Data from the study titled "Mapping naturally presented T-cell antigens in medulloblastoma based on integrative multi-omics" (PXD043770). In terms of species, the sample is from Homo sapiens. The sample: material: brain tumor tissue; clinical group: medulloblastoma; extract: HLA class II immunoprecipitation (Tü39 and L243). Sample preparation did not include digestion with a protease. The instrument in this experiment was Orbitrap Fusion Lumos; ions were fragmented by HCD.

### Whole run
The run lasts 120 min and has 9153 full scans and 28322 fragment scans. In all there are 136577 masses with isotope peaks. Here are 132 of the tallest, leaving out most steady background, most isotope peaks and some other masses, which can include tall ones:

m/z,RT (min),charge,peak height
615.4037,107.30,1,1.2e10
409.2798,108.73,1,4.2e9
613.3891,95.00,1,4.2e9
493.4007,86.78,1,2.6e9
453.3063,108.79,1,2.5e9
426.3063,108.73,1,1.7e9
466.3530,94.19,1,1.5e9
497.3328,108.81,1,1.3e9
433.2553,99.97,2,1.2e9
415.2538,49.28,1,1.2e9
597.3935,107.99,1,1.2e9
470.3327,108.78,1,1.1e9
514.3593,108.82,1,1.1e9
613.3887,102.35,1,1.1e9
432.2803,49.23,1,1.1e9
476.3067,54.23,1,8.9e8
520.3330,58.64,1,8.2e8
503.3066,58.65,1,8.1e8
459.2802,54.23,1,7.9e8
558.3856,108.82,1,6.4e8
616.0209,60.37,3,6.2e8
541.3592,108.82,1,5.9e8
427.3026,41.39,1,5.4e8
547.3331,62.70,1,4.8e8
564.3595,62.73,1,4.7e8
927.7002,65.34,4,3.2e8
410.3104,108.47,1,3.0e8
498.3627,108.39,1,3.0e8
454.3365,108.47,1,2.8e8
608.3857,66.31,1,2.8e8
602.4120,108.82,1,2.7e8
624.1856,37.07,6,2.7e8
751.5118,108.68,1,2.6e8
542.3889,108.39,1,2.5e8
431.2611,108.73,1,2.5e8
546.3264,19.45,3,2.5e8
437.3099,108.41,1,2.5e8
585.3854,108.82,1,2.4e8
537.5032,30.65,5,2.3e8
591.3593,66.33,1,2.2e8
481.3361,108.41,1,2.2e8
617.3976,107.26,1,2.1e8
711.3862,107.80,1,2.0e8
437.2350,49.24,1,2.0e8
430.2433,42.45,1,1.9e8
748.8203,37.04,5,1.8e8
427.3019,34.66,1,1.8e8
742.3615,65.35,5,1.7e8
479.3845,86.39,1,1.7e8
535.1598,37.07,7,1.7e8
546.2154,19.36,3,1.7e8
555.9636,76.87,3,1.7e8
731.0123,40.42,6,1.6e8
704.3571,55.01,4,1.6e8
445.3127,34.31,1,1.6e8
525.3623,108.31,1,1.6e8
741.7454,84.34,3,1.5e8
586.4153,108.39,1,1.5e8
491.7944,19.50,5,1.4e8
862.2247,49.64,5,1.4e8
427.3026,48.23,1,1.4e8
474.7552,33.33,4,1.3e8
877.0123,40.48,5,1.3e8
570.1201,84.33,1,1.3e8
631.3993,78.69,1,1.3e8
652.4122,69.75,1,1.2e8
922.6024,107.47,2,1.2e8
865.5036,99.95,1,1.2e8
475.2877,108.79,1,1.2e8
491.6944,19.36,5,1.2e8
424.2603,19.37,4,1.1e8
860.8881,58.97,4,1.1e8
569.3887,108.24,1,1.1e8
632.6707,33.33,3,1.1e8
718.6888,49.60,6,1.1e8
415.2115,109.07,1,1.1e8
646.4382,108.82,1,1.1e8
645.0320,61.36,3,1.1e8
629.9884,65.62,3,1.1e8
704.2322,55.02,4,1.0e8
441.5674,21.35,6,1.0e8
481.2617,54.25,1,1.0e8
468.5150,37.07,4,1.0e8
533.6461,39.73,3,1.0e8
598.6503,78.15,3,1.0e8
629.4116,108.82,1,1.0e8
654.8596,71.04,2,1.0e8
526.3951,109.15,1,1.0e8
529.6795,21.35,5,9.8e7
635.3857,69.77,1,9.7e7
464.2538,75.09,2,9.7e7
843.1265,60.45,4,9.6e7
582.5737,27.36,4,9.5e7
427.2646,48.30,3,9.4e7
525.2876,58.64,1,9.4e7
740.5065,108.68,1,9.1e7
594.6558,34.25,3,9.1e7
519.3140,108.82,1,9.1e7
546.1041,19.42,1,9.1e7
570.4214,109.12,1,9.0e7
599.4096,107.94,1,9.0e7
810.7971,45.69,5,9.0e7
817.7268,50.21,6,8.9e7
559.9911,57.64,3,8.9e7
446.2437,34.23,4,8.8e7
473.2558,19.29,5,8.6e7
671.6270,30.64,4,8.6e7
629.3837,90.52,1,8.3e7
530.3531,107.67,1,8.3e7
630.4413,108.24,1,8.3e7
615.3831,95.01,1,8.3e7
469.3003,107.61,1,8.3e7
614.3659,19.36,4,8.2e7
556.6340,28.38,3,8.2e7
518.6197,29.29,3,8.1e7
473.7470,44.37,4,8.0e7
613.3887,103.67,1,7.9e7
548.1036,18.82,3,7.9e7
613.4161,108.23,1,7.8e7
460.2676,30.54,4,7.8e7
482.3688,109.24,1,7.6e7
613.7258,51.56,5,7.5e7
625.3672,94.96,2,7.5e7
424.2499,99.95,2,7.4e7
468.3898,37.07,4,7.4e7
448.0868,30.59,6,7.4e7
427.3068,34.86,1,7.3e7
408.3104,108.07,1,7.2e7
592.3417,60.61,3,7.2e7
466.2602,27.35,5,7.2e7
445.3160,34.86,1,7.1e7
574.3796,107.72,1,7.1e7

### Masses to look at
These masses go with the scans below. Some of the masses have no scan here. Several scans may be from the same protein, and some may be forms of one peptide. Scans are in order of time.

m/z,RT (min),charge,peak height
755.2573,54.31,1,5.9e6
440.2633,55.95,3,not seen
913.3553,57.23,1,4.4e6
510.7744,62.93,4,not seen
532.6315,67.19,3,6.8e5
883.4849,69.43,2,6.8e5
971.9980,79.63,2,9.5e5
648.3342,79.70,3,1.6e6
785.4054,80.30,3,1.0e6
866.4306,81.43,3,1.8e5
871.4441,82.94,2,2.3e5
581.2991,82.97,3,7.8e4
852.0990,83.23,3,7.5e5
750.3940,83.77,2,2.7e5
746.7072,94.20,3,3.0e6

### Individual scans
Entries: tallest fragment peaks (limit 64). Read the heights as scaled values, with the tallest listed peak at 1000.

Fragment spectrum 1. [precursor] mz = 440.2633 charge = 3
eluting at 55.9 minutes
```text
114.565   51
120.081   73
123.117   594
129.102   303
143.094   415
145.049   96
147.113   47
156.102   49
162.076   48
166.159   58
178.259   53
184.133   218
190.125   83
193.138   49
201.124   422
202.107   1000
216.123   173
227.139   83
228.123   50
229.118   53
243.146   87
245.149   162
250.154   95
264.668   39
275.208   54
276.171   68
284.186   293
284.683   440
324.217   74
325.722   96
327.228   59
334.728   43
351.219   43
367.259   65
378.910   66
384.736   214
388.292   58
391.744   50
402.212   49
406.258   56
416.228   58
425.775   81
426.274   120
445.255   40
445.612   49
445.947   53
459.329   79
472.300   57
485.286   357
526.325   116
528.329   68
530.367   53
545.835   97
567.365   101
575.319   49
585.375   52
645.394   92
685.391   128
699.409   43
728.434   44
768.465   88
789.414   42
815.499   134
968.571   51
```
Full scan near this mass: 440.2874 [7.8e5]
Matches:
1. DLFKAVDAALKK - 99%
Source protein: Kininogen-1 (KNG1, P01042)
Peak labels:
- a2, 201.124
- y1-H2O, 129.102
- y8, 815.499
- y10++, 545.835
- y6, 645.394
- y4, 459.329
- imm(F), 120.081
- y3, 388.292
- y9++, 472.300
- y2, 275.208
- y5, 530.367
- b2, 229.118
- b5, 575.319
- y1, 147.113
- b7, 789.414

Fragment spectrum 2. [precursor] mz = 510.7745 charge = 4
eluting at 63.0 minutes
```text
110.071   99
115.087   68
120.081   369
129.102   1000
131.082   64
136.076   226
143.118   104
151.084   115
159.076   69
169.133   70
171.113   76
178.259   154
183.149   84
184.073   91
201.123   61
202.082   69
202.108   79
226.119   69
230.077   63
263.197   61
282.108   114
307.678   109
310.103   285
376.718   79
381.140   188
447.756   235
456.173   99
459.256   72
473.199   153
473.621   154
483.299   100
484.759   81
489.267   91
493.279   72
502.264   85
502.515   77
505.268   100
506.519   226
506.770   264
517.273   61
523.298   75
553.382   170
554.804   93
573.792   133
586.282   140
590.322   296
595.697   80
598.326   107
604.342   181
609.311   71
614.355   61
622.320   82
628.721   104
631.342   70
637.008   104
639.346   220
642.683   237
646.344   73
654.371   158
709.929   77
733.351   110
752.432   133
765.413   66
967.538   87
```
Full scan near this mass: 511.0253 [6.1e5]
Matches:
1. NDKDLFKAVDAALKKYNS - 99%
Source protein: Kininogen-1 (KNG1, P01042)
Peak labels:
- imm(F), 120.081
- y11++, 590.322
- parent-NH3++++ isotope, 506.770
- y17+++, 642.683
- y8++, 447.756
- parent-NH3++++, 506.519
- imm(Y), 136.076
- y5, 639.346
- y16+++, 604.342
- y12++, 654.371
- b4, 473.199
- b5, 586.282
- y6, 752.432
- b10++, 573.792
- b6, 733.351
- internal-AV-CO, 143.118
- y9++, 505.268
- b4-NH3, 456.173
- y10++, 554.804
- y5-NH3, 622.320
- y6++, 376.718
- internal-AV, 171.113
- y14+++, 523.298
- b11++, 609.311
- a2, 202.082
- b14++, 765.413
- b2, 230.077

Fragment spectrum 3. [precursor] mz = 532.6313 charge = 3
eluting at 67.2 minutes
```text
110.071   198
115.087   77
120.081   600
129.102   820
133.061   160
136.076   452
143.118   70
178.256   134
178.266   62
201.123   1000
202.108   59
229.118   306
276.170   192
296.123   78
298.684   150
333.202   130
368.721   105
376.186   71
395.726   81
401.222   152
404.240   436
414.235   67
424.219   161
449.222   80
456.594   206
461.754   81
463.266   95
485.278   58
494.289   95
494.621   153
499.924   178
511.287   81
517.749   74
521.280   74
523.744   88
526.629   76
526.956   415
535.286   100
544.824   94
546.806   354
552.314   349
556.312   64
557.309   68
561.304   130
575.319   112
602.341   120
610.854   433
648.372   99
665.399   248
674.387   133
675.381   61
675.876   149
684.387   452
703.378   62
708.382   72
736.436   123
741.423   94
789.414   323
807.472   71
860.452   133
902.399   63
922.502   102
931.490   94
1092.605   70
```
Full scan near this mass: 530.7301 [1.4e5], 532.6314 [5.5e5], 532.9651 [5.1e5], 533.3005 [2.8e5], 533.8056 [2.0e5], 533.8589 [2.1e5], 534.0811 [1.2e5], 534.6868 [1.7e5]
Against scan 1, this peptide measures about 277.10 Da heavier. The peaks in common include that scan's b2, b5 and b7. Moved by the same mass: that scan's y1 to 424.219 (y3 here), y2 to 552.314 (y4 here), y3 to 665.399 (y5 here), y4 to 736.436 (y6 here), y5 to 807.472 (y7 here).
Matches:
1. DLFKAVDAALKKYN - 99%
Source protein: Kininogen-1 (KNG1, P01042)
Peak labels:
- a2, 201.123
- imm(F), 120.081
- imm(Y), 136.076
- y12++, 684.387
- y7++, 404.240
- y11++, 610.854
- parent-NH3+++, 526.956
- y10++, 546.806
- y4, 552.314
- b7, 789.414
- b2, 229.118
- y5, 665.399
- y12+++, 456.594
- internal-FK, 276.170
- y3, 424.219
- y1, 133.061
- y13+++ isotope, 494.621
- y12-NH3++, 675.876
- b6, 674.387
- b8, 860.452
- y5++, 333.202
- y6, 736.436
- y11-NH3++, 602.341
- b5, 575.319
- y6++, 368.721
- y8, 922.502
- y4-NH3, 535.286
- y5-NH3, 648.372
- y13+++, 494.289
- b9, 931.490
- y9++, 511.287
- y7-NH3++, 395.726
- y8++, 461.754
- y2, 296.123
- parent-H2O+++, 526.629
- y7, 807.472
- b3, 376.186
- y10, 1092.605
- b5-H2O, 557.309
- internal-KAVD, 414.235
- y12-H2O++, 675.381

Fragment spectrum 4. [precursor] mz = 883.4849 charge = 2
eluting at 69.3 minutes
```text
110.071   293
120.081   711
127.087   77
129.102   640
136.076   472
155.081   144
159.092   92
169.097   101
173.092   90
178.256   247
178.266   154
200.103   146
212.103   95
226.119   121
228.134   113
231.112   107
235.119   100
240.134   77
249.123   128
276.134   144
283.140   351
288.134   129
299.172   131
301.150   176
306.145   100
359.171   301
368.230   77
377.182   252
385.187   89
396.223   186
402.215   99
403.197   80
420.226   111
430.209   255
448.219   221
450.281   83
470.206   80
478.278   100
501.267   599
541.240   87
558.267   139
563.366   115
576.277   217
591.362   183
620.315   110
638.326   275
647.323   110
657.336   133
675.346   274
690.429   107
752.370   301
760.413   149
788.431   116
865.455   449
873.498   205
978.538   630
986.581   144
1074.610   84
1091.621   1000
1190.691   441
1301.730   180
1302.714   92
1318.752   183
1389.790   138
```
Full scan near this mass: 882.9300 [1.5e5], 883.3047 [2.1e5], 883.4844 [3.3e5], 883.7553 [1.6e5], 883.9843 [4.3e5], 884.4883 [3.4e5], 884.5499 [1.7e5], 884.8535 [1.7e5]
Matches:
1. AGFTAQVIILNHPGQIS - 99%
Source protein: Elongation factor 1-alpha 1 (EEF1A1, P68104) (or a close relative)
Peak labels:
- y10, 1091.621
- imm(F), 120.081
- y9, 978.538
- y5, 501.267
- y8, 865.455
- y11, 1190.691
- internal-PGQ, 283.140
- b4-H2O, 359.171
- y7, 752.370
- imm(H), 110.071
- y6, 638.326
- b7, 675.346
- b5-H2O, 430.209
- b4, 377.182
- b5, 448.219
- b6, 576.277
- internal-PGQI, 396.223
- y12, 1318.752
- y12-NH3, 1301.730
- internal-TAQ, 301.150
- internal-AQ, 200.103
- b3, 276.134
- internal-PG, 155.081
- b6-H2O, 558.267
- y13, 1389.790
- b7-H2O, 657.336
- internal-AQV, 299.172
- internal-GFT-H2O, 288.134
- internal-FT, 249.123
- b8, 788.431
- internal-QV, 228.134
- a5, 420.226
- y6-H2O, 620.315
- internal-FT-H2O, 231.112
- internal-GFT, 306.145
- internal-HP, 235.119
- internal-ILNH, 478.278
- internal-TA, 173.092
- internal-PG-CO, 127.087

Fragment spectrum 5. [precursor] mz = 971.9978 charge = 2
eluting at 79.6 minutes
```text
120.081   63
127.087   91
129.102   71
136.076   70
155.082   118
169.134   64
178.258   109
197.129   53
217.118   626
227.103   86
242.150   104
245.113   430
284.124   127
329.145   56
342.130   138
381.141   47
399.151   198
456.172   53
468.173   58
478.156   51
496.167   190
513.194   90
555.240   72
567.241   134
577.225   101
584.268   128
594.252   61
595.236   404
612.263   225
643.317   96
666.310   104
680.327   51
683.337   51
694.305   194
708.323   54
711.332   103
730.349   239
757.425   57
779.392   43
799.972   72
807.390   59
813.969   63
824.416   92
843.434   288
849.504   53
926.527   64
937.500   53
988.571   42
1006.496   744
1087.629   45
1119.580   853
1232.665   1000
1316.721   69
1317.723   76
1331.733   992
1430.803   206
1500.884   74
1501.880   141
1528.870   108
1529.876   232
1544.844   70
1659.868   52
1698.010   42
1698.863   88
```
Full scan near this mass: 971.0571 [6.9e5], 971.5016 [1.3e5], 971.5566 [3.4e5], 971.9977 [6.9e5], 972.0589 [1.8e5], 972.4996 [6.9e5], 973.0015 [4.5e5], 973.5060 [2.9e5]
Matches:
1. GPEDNVVIIYLSRAGNPE - 99%
Source protein: Immunoglobulin superfamily containing leucine-rich repeat protein (ISLR, O14498)
Peak labels:
- y11, 1232.665
- y12, 1331.733
- y10, 1119.580
- y9, 1006.496
- y2, 245.113
- b6-NH3, 595.236
- y8, 843.434
- y7, 730.349
- b6, 612.263
- y13, 1430.803
- b4, 399.151
- b7-NH3, 694.305
- b5-NH3, 496.167
- y3-NH3, 342.130
- a6, 584.268
- b3, 284.124
- b2, 155.082
- b7, 711.332
- y6, 643.317
- b8, 824.416
- a2, 127.087
- b5, 513.194
- y2-H2O, 227.103
- internal-PEDNV, 555.240
- imm(Y), 136.076
- y14, 1544.844
- b6-H2O, 594.252
- b8-NH3, 807.390
- internal-DNV, 329.145
- internal-PEDN, 456.172
- b9, 937.500
- y15, 1659.868
- a7, 683.337
- b4-H2O, 381.141

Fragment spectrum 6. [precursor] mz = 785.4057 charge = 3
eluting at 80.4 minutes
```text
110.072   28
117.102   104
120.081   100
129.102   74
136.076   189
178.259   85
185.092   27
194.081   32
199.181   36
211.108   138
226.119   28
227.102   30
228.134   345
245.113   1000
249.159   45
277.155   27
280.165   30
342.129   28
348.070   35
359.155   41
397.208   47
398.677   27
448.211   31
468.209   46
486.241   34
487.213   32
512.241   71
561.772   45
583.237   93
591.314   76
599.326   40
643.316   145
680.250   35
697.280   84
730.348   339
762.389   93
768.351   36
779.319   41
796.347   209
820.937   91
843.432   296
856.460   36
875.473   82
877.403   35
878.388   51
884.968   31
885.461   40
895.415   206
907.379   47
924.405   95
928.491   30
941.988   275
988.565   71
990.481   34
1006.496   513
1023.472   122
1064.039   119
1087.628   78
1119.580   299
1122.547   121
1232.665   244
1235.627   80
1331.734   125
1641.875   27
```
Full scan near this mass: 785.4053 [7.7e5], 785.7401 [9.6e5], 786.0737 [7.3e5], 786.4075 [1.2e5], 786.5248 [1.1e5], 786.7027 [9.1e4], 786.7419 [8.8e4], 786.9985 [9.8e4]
Against scan 5, this peptide measures about 411.21 Da heavier. Shared peaks include that scan's y2, y6, y7, y8, y9, y10, y11 and y12. Shifted by that mass: that scan's b5 to 924.405 (b9 here), b6 to 1023.472 (b10 here), b7 to 1122.547 (b11 here), b8 to 1235.627 (b12 here).
Matches:
1. VQPSGPEDNVVIIYLSRAGNPE - 99%
Source protein: Immunoglobulin superfamily containing leucine-rich repeat protein (ISLR, O14498)
Peak labels:
- y2, 245.113
- y9, 1006.496
- b2, 228.134
- y7, 730.348
- y10, 1119.580
- y8, 843.432
- y11, 1232.665
- imm(Y), 136.076
- y6, 643.316
- b2-NH3, 211.108
- y12, 1331.734
- b10, 1023.472
- b11, 1122.547
- y20++, 1064.039
- b9, 924.405
- internal-PSGPED, 583.237
- b12, 1235.627
- b9-NH3, 907.379
- internal-PSGPE, 468.209
- internal-IY-CO, 249.159
- y3, 359.155
- y5, 487.213
- y2-H2O, 227.102
- internal-QP, 226.119
- y3-NH3, 342.129
- internal-IY, 277.155
- y15-H2O, 1641.875
- internal-PS, 185.092

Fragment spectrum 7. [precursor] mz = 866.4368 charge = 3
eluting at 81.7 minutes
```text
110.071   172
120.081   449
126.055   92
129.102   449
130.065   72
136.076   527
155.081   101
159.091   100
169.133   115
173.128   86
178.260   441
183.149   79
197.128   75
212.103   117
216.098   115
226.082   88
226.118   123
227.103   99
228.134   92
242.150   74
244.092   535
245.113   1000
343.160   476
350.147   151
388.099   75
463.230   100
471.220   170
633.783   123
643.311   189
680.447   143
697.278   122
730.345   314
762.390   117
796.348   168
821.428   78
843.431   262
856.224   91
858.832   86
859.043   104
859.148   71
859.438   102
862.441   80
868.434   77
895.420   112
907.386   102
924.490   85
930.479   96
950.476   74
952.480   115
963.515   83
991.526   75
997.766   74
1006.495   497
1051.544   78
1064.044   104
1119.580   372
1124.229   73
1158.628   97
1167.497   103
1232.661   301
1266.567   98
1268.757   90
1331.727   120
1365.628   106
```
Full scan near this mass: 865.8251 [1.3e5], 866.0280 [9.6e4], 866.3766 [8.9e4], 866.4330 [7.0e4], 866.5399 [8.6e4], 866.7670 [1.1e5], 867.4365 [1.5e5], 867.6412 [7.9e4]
Against scan 6, this peptide measures about 243.09 Da heavier. Recurring here: scan 6's y6, y7, y8, y9, y10, y11, y12 and y20++. Shifted by that mass: scan 6's b2 to 471.220 (b4 here), b9 to 1167.497 (b11 here), b10 to 1266.567 (b12 here), b11 to 1365.628 (b13 here).
Matches:
1. NEVQPSGPEDNVVIIYLSRAGNPE - 99%
Source protein: Immunoglobulin superfamily containing leucine-rich repeat protein (ISLR, O14498)
Peak labels:
- y2, 245.113
- b2, 244.092
- imm(Y), 136.076
- y9, 1006.495
- b3, 343.160
- y10, 1119.580
- y7, 730.345
- y11, 1232.661
- y8, 843.431
- y6, 643.311
- b4, 471.220
- internal-QP, 226.118
- y12, 1331.727
- internal-NP, 212.103
- a2, 216.098
- b13, 1365.628
- y20++, 1064.044
- b11, 1167.497
- internal-GP, 155.081
- y2-H2O, 227.103
- b12, 1266.567
- internal-VQ, 228.134
- b2-H2O, 226.082
- y15-H2O++, 821.428

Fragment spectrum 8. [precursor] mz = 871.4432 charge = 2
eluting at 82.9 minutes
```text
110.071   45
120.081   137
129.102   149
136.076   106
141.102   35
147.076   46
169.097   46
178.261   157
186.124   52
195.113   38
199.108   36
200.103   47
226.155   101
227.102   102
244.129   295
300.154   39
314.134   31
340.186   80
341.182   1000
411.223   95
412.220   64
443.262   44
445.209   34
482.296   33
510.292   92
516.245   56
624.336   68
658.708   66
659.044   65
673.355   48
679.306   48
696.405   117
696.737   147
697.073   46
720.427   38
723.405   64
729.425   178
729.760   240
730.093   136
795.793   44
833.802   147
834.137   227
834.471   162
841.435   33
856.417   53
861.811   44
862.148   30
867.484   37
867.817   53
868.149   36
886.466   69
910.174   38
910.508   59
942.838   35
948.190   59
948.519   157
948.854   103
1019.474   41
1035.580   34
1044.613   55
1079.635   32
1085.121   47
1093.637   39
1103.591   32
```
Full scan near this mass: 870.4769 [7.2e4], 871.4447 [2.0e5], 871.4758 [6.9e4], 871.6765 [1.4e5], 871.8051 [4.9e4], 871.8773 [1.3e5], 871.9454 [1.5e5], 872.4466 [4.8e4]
Matches:
1. NVPEIAVYPAFEAPPQ - 90%
Source protein: Lysosomal-associated transmembrane protein 4A (LAPTM4A, Q15012)
Peak labels:
- y3, 341.182
- y2, 244.129
- imm(F), 120.081
- imm(Y), 136.076
- y2-NH3, 227.102
- internal-PEIA, 411.223
- internal-PEIAV, 510.292
- internal-PEI, 340.186
- b8, 886.466
- b6, 624.336
- b7, 723.405
- y4, 412.220
- internal-PAFEA, 516.245
- y8, 856.417
- a2, 186.124
- internal-PEIAVY, 673.355
- y1, 147.076
- y9, 1019.474
- internal-PAFE, 445.209

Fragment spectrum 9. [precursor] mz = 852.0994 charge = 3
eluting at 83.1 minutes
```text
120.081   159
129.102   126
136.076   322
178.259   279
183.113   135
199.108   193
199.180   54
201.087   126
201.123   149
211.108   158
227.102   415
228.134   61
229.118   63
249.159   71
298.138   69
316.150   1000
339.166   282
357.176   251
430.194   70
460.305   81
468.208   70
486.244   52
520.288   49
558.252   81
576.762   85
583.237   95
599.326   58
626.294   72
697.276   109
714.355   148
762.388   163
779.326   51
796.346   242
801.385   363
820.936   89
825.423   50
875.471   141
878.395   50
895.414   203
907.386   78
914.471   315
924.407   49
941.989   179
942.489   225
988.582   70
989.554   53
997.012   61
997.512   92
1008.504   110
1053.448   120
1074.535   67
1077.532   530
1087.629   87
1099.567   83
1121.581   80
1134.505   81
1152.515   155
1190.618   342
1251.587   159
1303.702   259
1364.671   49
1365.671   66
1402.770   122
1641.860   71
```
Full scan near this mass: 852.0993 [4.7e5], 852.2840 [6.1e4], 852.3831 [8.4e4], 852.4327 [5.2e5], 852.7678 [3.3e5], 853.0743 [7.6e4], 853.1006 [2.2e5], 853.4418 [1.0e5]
Matches:
1. EVQPSGPEDNVVIIYLSRAGNPEA - 99%
Source protein: Immunoglobulin superfamily containing leucine-rich repeat protein (ISLR, O14498)
Peak labels:
- y3, 316.150
- y10, 1077.532
- internal-PE, 227.102
- y8, 801.385
- y11, 1190.618
- imm(Y), 136.076
- y9, 914.471
- b3-H2O, 339.166
- y12, 1303.702
- b3, 357.176
- internal-PE-CO, 199.108
- b12, 1251.587
- b2-H2O, 211.108
- b11, 1152.515
- a2, 201.123
- y7, 714.355
- y2-H2O, 201.087
- y13, 1402.770
- b10, 1053.448
- internal-PSGPED, 583.237
- y21++, 1099.567
- y6, 558.252
- b11-H2O, 1134.505
- y4, 430.194
- internal-PSGPE, 468.208
- y3-H2O, 298.138
- b13 isotope, 1365.671
- b2, 229.118
- internal-VQ, 228.134
- internal-YLSR, 520.288
- b13, 1364.671

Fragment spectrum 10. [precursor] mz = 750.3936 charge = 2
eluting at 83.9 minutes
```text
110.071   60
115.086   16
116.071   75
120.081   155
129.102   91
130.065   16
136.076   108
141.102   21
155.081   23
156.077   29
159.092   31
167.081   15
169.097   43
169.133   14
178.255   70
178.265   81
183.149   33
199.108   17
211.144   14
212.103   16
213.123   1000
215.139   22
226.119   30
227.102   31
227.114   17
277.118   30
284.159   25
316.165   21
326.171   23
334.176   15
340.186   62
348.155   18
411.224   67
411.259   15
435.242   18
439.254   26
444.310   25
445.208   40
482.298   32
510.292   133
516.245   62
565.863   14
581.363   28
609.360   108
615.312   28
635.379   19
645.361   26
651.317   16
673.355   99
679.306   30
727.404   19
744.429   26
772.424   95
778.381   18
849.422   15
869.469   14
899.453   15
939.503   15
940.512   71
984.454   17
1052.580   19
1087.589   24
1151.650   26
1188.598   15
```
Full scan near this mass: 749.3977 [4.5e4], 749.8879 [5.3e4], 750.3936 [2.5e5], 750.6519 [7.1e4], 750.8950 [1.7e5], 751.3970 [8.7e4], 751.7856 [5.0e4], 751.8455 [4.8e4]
Matches:
1. VPEIAVYPAFEAPP - 99%
Source protein: Lysosomal-associated transmembrane protein 4A (LAPTM4A, Q15012)
Peak labels:
- y2, 213.123
- imm(F), 120.081
- b5, 510.292
- imm(Y), 136.076
- b6, 609.360
- internal-PEIAVY, 673.355
- b7, 772.424
- y1, 116.071
- b9, 940.512
- internal-PEIA, 411.224
- internal-PAFEA, 516.245
- internal-PEI, 340.186
- internal-PA, 169.097
- internal-PAFE, 445.208
- a5, 482.298
- internal-PE, 227.102
- internal-FE, 277.118
- a6, 581.363
- a7, 744.429
- b4, 439.254
- y3, 284.159
- b10, 1087.589
- b3, 326.171
- internal-PA-CO, 141.102
- internal-PAF, 316.165
- internal-AFE, 348.155
- internal-PE-CO, 199.108
- internal-AVY, 334.176
- a4, 411.259
- b8, 869.469
- a2, 169.133

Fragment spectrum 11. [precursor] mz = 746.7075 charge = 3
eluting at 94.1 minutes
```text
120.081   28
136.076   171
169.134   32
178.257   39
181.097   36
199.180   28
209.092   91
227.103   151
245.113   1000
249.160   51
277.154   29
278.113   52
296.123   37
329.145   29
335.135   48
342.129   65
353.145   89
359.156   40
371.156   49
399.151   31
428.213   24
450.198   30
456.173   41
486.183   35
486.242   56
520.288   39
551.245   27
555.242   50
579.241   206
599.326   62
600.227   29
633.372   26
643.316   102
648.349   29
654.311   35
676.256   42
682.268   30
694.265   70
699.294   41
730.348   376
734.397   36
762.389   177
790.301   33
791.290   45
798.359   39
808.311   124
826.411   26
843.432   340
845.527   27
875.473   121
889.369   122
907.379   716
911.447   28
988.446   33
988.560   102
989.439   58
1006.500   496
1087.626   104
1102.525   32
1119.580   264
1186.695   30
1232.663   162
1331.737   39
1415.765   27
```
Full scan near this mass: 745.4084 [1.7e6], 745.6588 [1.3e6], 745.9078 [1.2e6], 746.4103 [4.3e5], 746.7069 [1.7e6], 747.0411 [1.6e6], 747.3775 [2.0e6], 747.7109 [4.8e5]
Relative to scan 6, this peptide measures about 116.09 Da lighter. Recurring here: scan 6's y3, y6, y7, y8, y9, y10, y11 and y12. Shifted by that mass: that scan's b9 to 808.311 (b8 here), b10 to 907.379 (b9 here).
Matches:
1. [-17.0265]-QPSGPEDNVVIIYLSRAGNPE - 99%
Source protein: Immunoglobulin superfamily containing leucine-rich repeat protein (ISLR, O14498)
Peak labels:
- y2, 245.113
- b9, 907.379
- y9, 1006.500
- y7, 730.348
- y8, 843.432
- y10, 1119.580
- b6, 579.241
- imm(Y), 136.076
- y11, 1232.663
- y2-H2O, 227.103
- b8, 808.311
- b9-H2O, 889.369
- y6, 643.316
- b2, 209.092
- b4, 353.145
- b7, 694.265
- y3-NH3, 342.129
- b3-H2O, 278.113
- internal-IY-CO, 249.160
- internal-PEDNV, 555.242
- internal-SGPE, 371.156
- b4-H2O, 335.135
- b8-NH3, 791.290
- b7-H2O, 676.256
- internal-PEDN, 456.173
- y3, 359.156
- internal-YLSR, 520.288
- y12, 1331.737
- b3, 296.123
- a2, 181.097
- internal-PEDNVV, 654.311
- b8-H2O, 790.301
- b10-H2O, 988.446
- y4-NH3, 399.151
- b5, 450.198
- internal-IY, 277.154
- internal-DNV, 329.145
- a6, 551.245
- y8-NH3, 826.411
- internal-DNVV, 428.213

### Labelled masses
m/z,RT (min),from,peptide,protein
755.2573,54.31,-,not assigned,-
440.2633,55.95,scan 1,DLFKAVDAALKK,KNG1
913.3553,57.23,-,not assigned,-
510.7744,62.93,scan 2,NDKDLFKAVDAALKKYNS,KNG1
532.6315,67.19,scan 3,DLFKAVDAALKKYN,KNG1
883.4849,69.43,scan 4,AGFTAQVIILNHPGQIS,EEF1A1 (or a close relative)
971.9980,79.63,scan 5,GPEDNVVIIYLSRAGNPE,ISLR
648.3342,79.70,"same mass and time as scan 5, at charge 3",GPEDNVVIIYLSRAGNPE,ISLR
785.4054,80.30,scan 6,VQPSGPEDNVVIIYLSRAGNPE,ISLR
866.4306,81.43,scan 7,NEVQPSGPEDNVVIIYLSRAGNPE,ISLR
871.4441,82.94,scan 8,NVPEIAVYPAFEAPPQ,LAPTM4A
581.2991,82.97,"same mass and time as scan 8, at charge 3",NVPEIAVYPAFEAPPQ,LAPTM4A
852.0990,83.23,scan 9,EVQPSGPEDNVVIIYLSRAGNPEA,ISLR
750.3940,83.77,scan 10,VPEIAVYPAFEAPP,LAPTM4A
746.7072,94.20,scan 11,[-17.0265]-QPSGPEDNVVIIYLSRAGNPE,ISLR

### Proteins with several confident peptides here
- Scans 1, 2 and 3: 3 peptides of Kininogen-1 (KNG1, P01042). These scans cover residues 29-46 of its 644 residues.
- Scans 5, 6, 7, 9 and 11: 5 peptides of Immunoglobulin superfamily containing leucine-rich repeat protein (ISLR, O14498). These scans cover residues 374-398 of its 428 residues.
- Scans 8 and 10: 2 peptides of Lysosomal-associated transmembrane protein 4A (LAPTM4A, Q15012). These scans cover residues 194-209 of its 233 residues.